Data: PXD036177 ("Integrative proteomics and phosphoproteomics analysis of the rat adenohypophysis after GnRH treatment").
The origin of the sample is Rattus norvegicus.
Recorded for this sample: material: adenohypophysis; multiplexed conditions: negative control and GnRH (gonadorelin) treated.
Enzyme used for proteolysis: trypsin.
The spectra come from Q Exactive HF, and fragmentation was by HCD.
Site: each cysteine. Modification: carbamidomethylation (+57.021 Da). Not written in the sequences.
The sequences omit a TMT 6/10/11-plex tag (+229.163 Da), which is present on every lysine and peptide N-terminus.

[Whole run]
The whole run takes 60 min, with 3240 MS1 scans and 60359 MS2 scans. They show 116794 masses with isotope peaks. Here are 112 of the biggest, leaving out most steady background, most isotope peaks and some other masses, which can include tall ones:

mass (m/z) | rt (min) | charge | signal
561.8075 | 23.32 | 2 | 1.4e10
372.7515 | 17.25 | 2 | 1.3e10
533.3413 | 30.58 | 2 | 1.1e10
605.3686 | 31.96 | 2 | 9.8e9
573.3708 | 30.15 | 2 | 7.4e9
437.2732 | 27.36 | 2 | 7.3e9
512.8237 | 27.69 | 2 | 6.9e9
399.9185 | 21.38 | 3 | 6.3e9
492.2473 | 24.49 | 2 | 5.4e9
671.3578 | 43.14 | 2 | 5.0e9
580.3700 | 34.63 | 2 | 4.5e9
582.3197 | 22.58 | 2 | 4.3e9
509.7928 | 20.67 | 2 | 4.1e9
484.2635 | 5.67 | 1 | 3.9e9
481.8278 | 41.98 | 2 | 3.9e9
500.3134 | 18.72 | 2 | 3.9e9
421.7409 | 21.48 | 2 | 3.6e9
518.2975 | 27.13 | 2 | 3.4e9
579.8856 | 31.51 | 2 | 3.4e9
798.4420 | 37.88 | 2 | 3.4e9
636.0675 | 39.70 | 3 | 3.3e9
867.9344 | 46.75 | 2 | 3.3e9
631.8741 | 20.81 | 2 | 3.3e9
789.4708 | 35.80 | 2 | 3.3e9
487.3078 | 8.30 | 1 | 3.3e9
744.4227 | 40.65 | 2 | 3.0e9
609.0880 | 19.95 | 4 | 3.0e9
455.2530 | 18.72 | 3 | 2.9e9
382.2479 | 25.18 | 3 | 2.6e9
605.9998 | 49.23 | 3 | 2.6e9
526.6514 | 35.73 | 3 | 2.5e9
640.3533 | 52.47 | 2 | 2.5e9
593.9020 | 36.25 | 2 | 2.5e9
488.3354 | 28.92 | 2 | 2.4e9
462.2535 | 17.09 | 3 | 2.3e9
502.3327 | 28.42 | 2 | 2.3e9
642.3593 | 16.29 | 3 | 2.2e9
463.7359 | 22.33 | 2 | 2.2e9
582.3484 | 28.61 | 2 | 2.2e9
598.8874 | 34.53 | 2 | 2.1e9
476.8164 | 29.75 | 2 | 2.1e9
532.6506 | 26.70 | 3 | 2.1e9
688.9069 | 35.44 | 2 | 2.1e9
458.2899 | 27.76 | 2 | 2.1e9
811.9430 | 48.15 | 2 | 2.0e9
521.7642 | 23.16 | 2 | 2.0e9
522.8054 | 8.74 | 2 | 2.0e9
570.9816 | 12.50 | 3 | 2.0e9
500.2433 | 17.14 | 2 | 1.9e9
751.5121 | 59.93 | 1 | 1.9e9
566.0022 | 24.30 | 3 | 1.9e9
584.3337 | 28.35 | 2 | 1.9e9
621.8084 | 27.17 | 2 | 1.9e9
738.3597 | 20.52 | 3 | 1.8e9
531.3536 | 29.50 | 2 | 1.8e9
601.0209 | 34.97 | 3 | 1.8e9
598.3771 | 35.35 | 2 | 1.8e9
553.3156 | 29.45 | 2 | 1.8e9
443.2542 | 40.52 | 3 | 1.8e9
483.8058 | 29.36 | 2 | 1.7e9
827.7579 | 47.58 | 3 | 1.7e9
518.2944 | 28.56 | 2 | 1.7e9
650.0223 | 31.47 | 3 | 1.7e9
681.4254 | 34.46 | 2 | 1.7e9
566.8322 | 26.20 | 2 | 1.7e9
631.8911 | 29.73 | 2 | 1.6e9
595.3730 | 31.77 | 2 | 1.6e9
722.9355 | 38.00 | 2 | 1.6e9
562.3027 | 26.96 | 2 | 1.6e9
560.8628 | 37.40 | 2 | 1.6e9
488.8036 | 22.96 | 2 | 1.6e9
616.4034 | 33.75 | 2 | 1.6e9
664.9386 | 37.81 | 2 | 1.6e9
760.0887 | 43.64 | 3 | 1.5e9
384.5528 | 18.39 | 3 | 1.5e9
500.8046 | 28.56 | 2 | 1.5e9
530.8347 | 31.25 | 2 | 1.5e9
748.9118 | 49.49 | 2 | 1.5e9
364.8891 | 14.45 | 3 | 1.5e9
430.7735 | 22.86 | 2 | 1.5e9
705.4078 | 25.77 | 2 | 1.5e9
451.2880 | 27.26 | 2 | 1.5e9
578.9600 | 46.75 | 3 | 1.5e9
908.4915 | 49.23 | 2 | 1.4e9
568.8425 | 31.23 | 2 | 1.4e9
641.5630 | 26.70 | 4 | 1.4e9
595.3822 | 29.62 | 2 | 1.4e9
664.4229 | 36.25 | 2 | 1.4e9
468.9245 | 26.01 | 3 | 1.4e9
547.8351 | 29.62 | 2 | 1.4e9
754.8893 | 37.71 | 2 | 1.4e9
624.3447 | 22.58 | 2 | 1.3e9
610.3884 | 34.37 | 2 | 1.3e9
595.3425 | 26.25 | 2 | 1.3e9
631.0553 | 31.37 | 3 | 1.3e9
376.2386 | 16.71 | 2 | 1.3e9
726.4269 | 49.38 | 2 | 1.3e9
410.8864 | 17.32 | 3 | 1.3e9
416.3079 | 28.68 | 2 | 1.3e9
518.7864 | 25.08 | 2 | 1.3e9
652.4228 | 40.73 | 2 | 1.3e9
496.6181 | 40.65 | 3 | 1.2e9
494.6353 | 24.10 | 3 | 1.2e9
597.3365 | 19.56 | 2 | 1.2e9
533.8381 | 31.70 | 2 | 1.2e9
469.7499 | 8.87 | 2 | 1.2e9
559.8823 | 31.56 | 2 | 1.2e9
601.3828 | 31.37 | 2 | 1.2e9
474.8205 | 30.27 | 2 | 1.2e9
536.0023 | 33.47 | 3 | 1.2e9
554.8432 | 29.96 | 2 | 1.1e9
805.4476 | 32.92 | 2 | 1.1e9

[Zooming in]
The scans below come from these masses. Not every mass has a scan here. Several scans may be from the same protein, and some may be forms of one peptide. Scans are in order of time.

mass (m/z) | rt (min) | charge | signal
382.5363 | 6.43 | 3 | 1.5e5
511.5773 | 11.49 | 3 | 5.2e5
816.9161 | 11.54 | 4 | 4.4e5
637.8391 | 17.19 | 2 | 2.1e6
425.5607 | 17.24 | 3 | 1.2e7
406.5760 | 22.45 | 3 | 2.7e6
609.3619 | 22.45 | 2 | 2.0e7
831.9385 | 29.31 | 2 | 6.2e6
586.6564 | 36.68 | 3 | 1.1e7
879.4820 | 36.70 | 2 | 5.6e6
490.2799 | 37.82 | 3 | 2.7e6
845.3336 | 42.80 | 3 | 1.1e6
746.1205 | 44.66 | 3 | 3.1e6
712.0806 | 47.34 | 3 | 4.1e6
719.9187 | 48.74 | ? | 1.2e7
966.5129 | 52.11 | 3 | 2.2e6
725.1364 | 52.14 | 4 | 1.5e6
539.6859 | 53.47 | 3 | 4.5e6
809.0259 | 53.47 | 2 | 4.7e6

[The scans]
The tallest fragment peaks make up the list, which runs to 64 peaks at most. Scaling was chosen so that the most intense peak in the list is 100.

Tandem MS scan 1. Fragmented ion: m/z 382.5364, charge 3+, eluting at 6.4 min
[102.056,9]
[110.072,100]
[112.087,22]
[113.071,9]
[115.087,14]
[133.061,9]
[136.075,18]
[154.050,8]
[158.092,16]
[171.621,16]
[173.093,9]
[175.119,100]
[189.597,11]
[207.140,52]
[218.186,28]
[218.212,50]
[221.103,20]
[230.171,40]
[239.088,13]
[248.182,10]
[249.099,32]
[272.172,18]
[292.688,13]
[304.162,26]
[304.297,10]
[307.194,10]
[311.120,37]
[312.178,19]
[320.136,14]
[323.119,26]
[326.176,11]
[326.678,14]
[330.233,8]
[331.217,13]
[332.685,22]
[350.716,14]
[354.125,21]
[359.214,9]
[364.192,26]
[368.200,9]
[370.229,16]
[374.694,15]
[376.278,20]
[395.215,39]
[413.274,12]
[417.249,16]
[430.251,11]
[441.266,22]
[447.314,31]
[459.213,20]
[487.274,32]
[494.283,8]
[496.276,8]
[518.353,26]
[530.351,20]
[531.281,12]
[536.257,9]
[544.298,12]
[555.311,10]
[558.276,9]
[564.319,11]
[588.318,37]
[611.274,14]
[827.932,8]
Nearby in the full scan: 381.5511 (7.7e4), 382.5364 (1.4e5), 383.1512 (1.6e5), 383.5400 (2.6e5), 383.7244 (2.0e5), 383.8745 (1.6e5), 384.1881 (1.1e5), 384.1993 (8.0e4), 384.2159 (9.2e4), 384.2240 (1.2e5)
Peaks accounted for: 175.119 = y1; 110.072 = imm H; 230.171 = cleaved tag; 395.215 = y3-CH4SO; 588.318 = b4; 487.274 = b3; 112.087 = imm R-NH3; 459.213 = y3; 312.178 = y2; 158.092 = y1-NH3; 331.217 = a1; 430.251 = b2; 558.276 = y4; 359.214 = b1; 102.056 = imm E; 494.283 = y4-CH4SO
Ranked matches:
* EAGTVM[Oxidation]HR: high, 99%

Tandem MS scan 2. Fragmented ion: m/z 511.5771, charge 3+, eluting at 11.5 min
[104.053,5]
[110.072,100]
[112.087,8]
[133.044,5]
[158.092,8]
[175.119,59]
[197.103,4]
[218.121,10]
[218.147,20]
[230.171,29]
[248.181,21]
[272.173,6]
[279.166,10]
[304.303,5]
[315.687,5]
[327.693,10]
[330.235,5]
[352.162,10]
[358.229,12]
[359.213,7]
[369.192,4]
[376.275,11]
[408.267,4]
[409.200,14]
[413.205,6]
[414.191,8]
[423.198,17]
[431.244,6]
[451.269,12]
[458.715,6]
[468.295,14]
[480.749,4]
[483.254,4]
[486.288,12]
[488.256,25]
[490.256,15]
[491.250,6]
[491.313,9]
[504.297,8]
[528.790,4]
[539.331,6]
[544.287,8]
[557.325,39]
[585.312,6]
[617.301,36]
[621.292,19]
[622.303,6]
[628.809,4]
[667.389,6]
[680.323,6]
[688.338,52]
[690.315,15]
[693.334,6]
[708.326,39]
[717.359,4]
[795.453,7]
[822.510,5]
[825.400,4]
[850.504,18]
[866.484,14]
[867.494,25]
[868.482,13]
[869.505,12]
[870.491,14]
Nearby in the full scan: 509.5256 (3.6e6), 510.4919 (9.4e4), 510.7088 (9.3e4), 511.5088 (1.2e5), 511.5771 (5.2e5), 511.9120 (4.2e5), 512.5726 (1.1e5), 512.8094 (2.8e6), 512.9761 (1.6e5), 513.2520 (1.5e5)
Peaks accounted for: 110.072 = imm H; 175.119 = y1; 688.338 = y6; 708.326 = b4; 617.301 = y5; 230.171 = cleaved tag; 488.256 = y4; 621.292 = b3; 423.198 = b5++; 490.256 = b2; 690.315 = b4-H2O; 158.092 = y1-NH3; 414.191 = b5-H2O++; 112.087 = imm R-NH3; 359.213 = b1; 431.244 = y3; 413.205 = y7++; 458.715 = b6++; 104.053 = imm M; 825.400 = y7
Ranked matches:
* EMMSHAEGQQR: high, 99%

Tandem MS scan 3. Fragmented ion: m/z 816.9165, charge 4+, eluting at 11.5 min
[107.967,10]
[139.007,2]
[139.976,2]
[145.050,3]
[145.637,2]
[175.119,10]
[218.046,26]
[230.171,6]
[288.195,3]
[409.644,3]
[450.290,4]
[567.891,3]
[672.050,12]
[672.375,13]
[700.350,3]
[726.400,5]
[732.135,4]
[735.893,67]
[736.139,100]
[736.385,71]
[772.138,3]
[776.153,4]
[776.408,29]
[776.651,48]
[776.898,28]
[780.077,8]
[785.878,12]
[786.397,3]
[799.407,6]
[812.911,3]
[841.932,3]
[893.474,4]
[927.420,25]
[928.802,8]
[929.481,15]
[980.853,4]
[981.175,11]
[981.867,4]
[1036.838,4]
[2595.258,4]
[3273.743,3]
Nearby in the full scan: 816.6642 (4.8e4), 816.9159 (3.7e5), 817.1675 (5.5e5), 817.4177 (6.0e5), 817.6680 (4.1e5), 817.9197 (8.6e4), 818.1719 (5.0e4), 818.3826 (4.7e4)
Peaks accounted for: none made
Ranked matches: unknown

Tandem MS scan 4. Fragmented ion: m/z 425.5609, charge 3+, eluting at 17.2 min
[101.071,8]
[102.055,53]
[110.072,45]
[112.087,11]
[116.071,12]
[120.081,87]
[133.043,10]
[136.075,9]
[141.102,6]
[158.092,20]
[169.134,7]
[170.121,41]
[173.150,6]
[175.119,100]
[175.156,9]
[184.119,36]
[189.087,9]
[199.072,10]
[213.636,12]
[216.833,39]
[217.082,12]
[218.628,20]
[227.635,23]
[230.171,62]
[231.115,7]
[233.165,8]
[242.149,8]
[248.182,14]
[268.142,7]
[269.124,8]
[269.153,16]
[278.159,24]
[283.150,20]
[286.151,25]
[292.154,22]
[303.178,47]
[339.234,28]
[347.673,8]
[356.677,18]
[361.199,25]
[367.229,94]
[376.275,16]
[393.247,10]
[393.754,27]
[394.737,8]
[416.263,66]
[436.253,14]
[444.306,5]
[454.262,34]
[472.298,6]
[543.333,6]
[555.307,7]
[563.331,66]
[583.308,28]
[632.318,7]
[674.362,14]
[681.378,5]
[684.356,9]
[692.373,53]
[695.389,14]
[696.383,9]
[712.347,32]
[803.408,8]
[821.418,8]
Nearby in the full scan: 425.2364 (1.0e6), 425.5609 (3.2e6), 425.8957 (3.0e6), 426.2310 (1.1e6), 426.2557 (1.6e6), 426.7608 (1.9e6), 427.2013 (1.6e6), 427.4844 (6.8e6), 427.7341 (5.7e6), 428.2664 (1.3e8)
Peaks accounted for: 175.119 = y1; 367.229 = b1; 120.081 = imm F; 416.263 = y3; 563.331 = y4; 230.171 = cleaved tag; 102.055 = imm E; 692.373 = y5; 303.178 = y2; 110.072 = imm H; 184.119 = b1++; 454.262 = b2; 712.347 = b4; 339.234 = a1; 583.308 = b3; 286.151 = y2-NH3; 227.635 = b2++; 292.154 = b3++; 218.628 = b2-H2O++; 158.092 = y1-NH3; 283.150 = b3-H2O++; 356.677 = b4++; 436.253 = b2-H2O; 674.362 = y5-H2O; 217.082 = SE internal; 112.087 = imm R-NH3; 199.072 = SE-H2O internal; 684.356 = a4; 189.087 = SE-CO internal; 803.408 = y6-H2O; 242.149 = LQ internal; 101.071 = imm Q; 821.418 = y6; 347.673 = b4-H2O++; 555.307 = a3
Ranked matches:
* HSEEFLQR: high, 99%

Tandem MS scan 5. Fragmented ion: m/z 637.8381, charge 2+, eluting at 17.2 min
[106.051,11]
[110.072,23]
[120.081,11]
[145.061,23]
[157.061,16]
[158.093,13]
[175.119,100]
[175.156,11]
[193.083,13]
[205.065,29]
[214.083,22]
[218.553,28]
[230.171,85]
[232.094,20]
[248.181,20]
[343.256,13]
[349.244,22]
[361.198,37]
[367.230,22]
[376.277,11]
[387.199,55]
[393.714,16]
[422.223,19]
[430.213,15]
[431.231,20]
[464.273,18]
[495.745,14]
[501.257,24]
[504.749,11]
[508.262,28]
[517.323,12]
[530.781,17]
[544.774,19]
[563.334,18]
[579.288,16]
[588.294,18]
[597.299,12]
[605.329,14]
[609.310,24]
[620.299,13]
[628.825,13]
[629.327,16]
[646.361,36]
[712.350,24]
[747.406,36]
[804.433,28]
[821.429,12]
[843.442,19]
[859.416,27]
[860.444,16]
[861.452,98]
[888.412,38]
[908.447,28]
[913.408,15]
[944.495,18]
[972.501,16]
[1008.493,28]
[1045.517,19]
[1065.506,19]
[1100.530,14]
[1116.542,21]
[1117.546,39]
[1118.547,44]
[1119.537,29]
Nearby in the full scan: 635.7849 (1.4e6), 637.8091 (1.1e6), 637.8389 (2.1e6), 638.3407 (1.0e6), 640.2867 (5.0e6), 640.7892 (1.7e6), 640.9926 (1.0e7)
The same neutral mass as scan 4, at another charge and at about the same time. The peaks in common include that scan's b1, b4, y1 and y4.
Peaks accounted for: 175.119 = y1; 230.171 = cleaved tag; 908.447 = y7; 859.416 = b5; 712.350 = b4; 110.072 = imm H; 367.230 = b1; 563.334 = y4; 629.327 = p-NH3++; 972.501 = b6; 430.213 = b5++; 158.093 = y1-NH3; 120.081 = imm F
Ranked matches:
* HSEEFLQR: high, 99%

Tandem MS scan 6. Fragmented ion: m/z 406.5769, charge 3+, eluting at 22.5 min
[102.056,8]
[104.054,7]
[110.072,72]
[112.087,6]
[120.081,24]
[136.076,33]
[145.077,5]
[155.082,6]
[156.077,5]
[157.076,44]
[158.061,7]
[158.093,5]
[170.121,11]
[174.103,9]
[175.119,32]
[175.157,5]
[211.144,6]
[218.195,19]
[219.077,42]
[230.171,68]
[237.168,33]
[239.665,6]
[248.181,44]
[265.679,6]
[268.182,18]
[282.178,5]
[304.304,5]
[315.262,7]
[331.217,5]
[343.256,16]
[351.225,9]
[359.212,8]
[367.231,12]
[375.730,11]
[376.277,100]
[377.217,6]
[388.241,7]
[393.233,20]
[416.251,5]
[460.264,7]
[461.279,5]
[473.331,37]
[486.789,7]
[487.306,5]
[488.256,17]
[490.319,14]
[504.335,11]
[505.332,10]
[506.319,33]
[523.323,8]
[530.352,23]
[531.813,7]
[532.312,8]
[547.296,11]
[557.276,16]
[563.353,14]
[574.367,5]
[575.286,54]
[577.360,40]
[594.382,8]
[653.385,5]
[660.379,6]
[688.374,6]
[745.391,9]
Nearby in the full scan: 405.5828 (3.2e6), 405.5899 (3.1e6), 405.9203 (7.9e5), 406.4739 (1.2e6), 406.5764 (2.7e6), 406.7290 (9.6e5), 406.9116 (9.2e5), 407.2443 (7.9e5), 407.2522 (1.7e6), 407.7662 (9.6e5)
Peaks accounted for: 376.277 = y1; 230.171 = cleaved tag; 575.286 = b3; 473.331 = y2; 237.168 = y2++; 530.352 = y3; 488.256 = b2; 557.276 = b3-H2O; 547.296 = a3; 745.391 = b5; 102.056 = imm E; 359.212 = b1; 460.264 = a2; 660.379 = a4; 688.374 = b4; 265.679 = y3++; 331.217 = a1
Ranked matches:
* EESLGPK: high, 98%

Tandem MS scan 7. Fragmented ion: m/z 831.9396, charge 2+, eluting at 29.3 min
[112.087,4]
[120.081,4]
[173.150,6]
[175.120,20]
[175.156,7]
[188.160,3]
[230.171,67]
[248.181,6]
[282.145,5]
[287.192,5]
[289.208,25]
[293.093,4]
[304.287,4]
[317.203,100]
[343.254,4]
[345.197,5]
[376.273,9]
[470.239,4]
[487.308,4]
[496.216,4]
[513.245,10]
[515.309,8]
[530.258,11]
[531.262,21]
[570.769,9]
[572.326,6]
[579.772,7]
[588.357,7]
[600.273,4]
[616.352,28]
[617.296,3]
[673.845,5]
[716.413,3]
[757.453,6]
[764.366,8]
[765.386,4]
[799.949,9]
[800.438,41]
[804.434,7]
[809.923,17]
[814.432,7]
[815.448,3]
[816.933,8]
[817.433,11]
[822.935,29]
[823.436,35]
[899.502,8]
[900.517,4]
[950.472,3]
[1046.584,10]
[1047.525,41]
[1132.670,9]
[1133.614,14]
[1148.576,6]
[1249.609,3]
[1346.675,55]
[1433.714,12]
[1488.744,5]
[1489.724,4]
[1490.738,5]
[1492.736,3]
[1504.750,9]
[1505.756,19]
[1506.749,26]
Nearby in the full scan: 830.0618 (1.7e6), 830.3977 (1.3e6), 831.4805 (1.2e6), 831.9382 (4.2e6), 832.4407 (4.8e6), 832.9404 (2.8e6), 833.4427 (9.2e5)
Peaks accounted for: 317.203 = b1; 230.171 = cleaved tag; 1346.675 = y13; 1047.525 = y10; 800.438 = b6; 823.436 = p-NH3++; 822.935 = p-H2O++; 616.352 = b4; 289.208 = a1; 175.120 = y1; 1133.614 = b9; 530.258 = y5; 513.245 = y5-NH3; 1046.584 = b8; 515.309 = b3; 899.502 = b7; 764.366 = y7; 588.357 = a4; 1148.576 = y11; 1488.744 = b13; 673.845 = y13++; 600.273 = y6-NH3; 487.308 = a3; 112.087 = imm R-NH3; 120.081 = imm F; 950.472 = y9; 1249.609 = y12; 617.296 = y6
Ranked matches:
* SPTTPSVFSPSGNR: high, 99%

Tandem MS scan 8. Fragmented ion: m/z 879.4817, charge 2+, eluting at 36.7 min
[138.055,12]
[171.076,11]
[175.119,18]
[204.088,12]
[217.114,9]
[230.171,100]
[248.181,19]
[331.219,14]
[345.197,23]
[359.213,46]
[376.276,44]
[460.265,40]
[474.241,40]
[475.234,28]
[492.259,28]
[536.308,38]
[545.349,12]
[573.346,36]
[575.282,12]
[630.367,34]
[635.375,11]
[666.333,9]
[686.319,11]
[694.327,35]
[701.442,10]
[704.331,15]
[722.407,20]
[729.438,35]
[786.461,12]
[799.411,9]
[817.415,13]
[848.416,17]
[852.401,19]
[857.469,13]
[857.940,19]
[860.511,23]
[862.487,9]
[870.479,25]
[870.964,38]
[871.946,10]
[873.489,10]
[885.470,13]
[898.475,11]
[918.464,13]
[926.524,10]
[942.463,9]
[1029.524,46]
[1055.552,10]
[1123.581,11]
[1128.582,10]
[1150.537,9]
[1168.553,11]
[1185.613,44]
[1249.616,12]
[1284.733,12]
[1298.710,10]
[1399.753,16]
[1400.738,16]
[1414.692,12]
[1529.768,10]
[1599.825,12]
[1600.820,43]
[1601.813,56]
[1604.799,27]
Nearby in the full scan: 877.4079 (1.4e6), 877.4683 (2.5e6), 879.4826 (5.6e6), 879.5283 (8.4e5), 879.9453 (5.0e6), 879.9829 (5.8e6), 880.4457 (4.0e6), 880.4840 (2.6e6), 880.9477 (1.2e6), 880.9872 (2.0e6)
Peaks accounted for: 230.171 = cleaved tag; 359.213 = b1; 1029.524 = y7; 1185.613 = y9; 376.276 = y1; 460.265 = b2; 536.308 = y2; 870.964 = p-NH3++; 573.346 = b3; 729.438 = b5; 630.367 = b4; 870.479 = p-H2O++; 722.407 = y4; 1399.753 = y11; 331.219 = a1; 885.470 = y5; 545.349 = a3; 786.461 = b6; 635.375 = y3; 1123.581 = b9; 873.489 = b7; 1298.710 = y10; 701.442 = a5
Ranked matches:
* ETIGVGSYSVCK: high, 99%
Another precursor seems to contribute: DTEELTYSVPYGR [z=2] - 175.119 = y1; 492.259 = y4; 704.331 = b4; 817.415 = b5; 918.464 = b6; 942.463 = y8; 1055.552 = y9; 1168.553 = b8; 1414.692 = y12

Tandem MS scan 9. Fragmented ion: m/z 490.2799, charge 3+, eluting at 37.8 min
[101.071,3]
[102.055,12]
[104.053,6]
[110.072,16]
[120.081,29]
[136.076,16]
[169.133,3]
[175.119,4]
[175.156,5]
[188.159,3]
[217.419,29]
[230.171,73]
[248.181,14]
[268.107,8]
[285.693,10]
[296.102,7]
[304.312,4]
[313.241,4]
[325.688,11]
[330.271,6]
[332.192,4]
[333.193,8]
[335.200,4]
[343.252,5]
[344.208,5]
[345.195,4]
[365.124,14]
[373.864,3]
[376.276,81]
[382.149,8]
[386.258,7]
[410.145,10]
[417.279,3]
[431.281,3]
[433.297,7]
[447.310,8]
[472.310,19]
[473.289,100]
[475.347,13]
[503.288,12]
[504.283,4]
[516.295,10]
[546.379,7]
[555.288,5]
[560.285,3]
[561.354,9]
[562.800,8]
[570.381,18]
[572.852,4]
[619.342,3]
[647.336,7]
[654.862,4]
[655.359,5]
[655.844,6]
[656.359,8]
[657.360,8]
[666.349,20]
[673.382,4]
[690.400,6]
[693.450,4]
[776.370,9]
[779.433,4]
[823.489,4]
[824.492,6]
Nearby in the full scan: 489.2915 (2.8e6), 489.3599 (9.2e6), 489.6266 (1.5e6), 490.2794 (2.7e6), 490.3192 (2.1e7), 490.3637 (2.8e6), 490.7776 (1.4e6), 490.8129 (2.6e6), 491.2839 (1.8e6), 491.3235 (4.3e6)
Peaks accounted for: 376.276 = y1; 230.171 = cleaved tag; 120.081 = imm F; 475.347 = y2; 102.055 = imm E; 516.295 = b3; 776.370 = b5; 647.336 = b4; 546.379 = y3; 104.053 = imm M; 693.450 = y4; 619.342 = a4
Ranked matches:
* ATNMEFAVK: high, 98%

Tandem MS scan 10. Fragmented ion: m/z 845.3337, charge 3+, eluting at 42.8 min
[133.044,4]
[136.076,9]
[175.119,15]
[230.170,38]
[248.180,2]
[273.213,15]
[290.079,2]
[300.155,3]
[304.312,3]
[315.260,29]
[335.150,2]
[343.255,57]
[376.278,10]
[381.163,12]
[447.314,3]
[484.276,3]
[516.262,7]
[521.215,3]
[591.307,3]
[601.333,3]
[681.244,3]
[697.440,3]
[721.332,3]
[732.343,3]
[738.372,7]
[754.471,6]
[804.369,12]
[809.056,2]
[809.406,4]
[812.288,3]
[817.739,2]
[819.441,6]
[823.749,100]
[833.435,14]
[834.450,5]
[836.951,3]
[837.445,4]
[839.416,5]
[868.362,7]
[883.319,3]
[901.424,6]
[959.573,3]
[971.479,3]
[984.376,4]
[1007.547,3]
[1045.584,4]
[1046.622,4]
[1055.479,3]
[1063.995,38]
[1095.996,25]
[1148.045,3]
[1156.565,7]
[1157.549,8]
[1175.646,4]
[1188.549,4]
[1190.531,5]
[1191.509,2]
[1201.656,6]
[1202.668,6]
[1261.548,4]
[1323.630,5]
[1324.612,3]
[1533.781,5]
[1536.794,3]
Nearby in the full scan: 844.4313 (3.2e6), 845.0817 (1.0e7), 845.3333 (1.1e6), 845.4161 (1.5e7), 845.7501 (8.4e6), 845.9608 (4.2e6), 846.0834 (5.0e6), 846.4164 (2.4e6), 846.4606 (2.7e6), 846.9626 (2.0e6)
Peaks accounted for: 230.170 = cleaved tag; 175.119 = y1; 136.076 = imm Y; 738.372 = b4; 133.044 = imm C(cam); 984.376 = y8; 1261.548 = b8; 883.319 = y7; 812.288 = y6; 681.244 = y5; 591.307 = b3; 521.215 = y4; 335.150 = y2
Ranked matches:
* TMEFYCEACETAMCGECR: fairly high, 90%

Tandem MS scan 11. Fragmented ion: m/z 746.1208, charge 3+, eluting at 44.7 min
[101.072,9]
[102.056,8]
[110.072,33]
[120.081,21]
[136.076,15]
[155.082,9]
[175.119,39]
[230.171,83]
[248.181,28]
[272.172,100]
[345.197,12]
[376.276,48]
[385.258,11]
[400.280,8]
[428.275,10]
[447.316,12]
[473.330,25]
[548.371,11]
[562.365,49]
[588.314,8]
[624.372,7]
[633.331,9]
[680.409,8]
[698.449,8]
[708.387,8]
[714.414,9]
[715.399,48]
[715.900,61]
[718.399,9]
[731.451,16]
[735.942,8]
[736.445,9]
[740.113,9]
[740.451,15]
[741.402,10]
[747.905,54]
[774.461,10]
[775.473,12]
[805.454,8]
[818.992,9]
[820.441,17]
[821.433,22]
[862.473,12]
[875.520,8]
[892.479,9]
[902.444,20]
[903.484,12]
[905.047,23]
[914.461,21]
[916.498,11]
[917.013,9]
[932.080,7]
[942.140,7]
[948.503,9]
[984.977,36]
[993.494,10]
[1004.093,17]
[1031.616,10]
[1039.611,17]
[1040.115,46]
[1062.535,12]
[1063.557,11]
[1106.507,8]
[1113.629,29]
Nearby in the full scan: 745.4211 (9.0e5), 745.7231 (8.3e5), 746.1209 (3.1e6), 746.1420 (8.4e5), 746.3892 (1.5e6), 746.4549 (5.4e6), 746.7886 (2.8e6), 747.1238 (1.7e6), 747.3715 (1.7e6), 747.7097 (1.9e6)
Peaks accounted for: 230.171 = cleaved tag; 562.365 = b6++; 175.119 = y1; 1113.629 = y10; 905.047 = y14++; 740.451 = p-NH3+++; 775.473 = b10++; 903.484 = y8; 428.275 = b2; 774.461 = y7; 1031.616 = b15++; 818.992 = b11++; 740.113 = p-H2O+++; 736.445 = y11++ isotope; 101.072 = imm Q; 102.056 = imm E; 875.520 = b12++; 400.280 = a2; 735.942 = y11++; 932.080 = b13++
Ranked matches:
* PTPQLKPIESSILAQR: high, 99%

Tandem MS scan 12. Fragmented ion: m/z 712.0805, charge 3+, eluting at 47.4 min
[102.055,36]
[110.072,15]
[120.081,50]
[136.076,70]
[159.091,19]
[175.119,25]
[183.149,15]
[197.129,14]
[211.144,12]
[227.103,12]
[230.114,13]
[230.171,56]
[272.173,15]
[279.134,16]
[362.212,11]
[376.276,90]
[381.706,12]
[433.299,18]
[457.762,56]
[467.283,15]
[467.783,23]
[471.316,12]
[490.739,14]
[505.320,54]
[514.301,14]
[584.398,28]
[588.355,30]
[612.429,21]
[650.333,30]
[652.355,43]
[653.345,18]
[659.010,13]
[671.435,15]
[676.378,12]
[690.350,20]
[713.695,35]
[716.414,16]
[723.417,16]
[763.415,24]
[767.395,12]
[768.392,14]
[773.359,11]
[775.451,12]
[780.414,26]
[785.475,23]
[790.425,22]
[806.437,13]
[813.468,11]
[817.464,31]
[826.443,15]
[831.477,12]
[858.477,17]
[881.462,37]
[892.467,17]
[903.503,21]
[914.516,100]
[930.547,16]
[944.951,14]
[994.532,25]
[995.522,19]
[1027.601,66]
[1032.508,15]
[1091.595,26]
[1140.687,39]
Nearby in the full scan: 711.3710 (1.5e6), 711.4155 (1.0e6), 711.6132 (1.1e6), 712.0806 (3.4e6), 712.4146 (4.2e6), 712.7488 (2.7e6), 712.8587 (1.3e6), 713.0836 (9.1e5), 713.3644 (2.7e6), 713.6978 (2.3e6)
Peaks accounted for: 914.516 = b6; 376.276 = y1; 1027.601 = b7; 230.171 = cleaved tag; 505.320 = y2; 652.355 = y3; 1140.687 = b8; 881.462 = y5; 102.055 = imm E; 817.464 = y5-CH4SO; 588.355 = y3-CH4SO; 584.398 = b3; 780.414 = y4; 785.475 = b5; 930.547 = y6-CH4SO; 716.414 = y4-CH4SO; 671.435 = b4; 381.706 = y4-H2O++; 471.316 = b2
Ranked matches:
* QLLSNELLLTQM[Oxidation]EK: high, 99%

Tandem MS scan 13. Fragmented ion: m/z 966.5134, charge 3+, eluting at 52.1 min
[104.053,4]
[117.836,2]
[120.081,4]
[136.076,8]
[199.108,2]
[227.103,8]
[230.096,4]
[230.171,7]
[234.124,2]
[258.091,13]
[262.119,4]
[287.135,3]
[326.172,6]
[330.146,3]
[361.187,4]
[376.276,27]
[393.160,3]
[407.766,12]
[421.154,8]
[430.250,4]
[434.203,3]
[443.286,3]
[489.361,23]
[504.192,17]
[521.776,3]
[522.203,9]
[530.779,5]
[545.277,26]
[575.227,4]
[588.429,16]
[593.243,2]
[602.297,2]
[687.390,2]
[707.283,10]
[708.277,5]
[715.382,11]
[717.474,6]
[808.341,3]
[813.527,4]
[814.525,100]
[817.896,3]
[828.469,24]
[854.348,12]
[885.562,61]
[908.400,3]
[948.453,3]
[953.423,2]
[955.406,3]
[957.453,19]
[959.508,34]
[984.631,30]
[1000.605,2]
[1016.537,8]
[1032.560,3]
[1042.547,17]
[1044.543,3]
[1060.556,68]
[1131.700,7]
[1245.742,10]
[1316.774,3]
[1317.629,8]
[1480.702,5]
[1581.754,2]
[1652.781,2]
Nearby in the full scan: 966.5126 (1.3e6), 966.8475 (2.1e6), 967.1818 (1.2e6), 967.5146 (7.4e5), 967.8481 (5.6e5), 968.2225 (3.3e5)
Peaks accounted for: 814.525 = y5; 1060.556 = b8; 885.562 = y6; 959.508 = b7; 984.631 = y7; 376.276 = y1; 545.277 = b3; 828.469 = b6; 489.361 = y2; 1042.547 = b8-H2O; 588.429 = y3; 258.091 = PC internal; 407.766 = y5++; 715.382 = b5; 707.283 = PCYTAN internal; 1245.742 = y9; 522.203 = TPCY internal; 421.154 = PCY internal; 227.103 = PE internal; 136.076 = imm Y; 1317.629 = b10; 1131.700 = y8; 230.171 = cleaved tag; 326.172 = PEV internal; 717.474 = y4; 1480.702 = b11; 230.096 = PC-CO internal; 430.250 = b2; 262.119 = NF internal; 104.053 = imm M; 361.187 = NFV internal; 120.081 = imm F; 434.203 = TANF internal; 443.286 = y6++; 1032.560 = a8; 330.146 = MTP internal; 1316.774 = y10; 287.135 = TAN internal; 593.243 = PCYTA internal; 602.297 = b4; 1652.781 = b13; 1581.754 = b12; 687.390 = a5; 234.124 = NF-CO internal; 199.108 = TP internal
Ranked matches:
* AEN[Deamidated]GLLMTPCYTANFVAPEVLK: high, 99%

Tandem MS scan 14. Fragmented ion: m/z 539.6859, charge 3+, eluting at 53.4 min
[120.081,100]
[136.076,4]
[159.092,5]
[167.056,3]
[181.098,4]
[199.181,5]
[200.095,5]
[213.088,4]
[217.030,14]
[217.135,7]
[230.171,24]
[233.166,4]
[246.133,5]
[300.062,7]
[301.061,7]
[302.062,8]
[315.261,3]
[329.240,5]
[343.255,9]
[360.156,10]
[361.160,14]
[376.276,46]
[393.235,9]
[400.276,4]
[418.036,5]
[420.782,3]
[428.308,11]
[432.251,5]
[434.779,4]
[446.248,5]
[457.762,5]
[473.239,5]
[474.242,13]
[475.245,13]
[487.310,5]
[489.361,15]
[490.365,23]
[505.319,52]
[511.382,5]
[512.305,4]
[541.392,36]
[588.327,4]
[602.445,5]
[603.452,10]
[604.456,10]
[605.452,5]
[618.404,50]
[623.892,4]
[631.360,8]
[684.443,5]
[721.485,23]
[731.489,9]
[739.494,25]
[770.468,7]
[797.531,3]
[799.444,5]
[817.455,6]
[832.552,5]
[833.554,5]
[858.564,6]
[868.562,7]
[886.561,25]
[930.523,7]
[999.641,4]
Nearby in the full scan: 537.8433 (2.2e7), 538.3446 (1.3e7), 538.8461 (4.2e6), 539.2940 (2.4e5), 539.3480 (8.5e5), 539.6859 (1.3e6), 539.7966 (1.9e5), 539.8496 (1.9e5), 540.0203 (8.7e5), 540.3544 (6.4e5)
Peaks accounted for: 120.081 = imm F; 505.319 = y2; 618.404 = y3; 376.276 = y1; 541.392 = b3; 886.561 = b6; 739.494 = b5; 230.171 = cleaved tag; 721.485 = b5-H2O; 428.308 = b2; 731.489 = y4; 858.564 = a6; 329.240 = b1; 487.310 = y2-H2O; 999.641 = b7
Ranked matches:
* VVLPTFILEK: high, 99%

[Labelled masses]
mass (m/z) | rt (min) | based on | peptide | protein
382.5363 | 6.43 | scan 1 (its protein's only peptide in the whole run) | EAGTVM[Oxidation]HR | Bbs1 (rests on one peptide)
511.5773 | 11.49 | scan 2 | EMMSHAEGQQR | a variant or close relative of Osbpl10
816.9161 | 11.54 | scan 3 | unknown | -
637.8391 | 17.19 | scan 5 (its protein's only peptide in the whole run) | HSEEFLQR | Timm29 (rests on one peptide)
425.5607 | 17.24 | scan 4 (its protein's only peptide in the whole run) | HSEEFLQR | Timm29 (rests on one peptide)
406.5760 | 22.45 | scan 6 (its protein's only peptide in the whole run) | EESLGPK | Exosc7 (rests on one peptide)
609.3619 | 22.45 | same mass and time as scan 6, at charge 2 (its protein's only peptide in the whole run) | EESLGPK | Exosc7 (rests on one peptide)
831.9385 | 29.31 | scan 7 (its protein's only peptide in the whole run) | SPTTPSVFSPSGNR | Nelfa (rests on one peptide)
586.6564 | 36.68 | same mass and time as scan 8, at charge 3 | ETIGVGSYSVCK | Rps6ka1
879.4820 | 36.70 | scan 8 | ETIGVGSYSVCK | Rps6ka1
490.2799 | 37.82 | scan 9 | ATNMEFAVK | a variant or close relative of Rps6ka1
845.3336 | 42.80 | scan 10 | TMEFYCEACETAMCGECR | Trim3
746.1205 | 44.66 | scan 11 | PTPQLKPIESSILAQR | Rps6ka1
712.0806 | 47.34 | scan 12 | QLLSNELLLTQM[Oxidation]EK | Xpo5
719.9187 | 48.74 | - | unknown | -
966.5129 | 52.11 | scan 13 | AEN[Deamidated]GLLMTPCYTANFVAPEVLK | Rps6ka1
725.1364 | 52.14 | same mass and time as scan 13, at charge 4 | AEN[Deamidated]GLLMTPCYTANFVAPEVLK | Rps6ka1
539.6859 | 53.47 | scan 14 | VVLPTFILEK | Osbpl10
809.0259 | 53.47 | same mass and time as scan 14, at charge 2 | VVLPTFILEK | Osbpl10

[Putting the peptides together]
- Scans 2 and 14: 2 peptides of Oxysterol-binding protein (Osbpl10, F1LWM8) or of its close relatives.
- Scans 8, 9, 11 and 13: 4 peptides of Ribosomal protein S6 kinase alpha-1 (Rps6ka1, Q63531) or of its close relatives.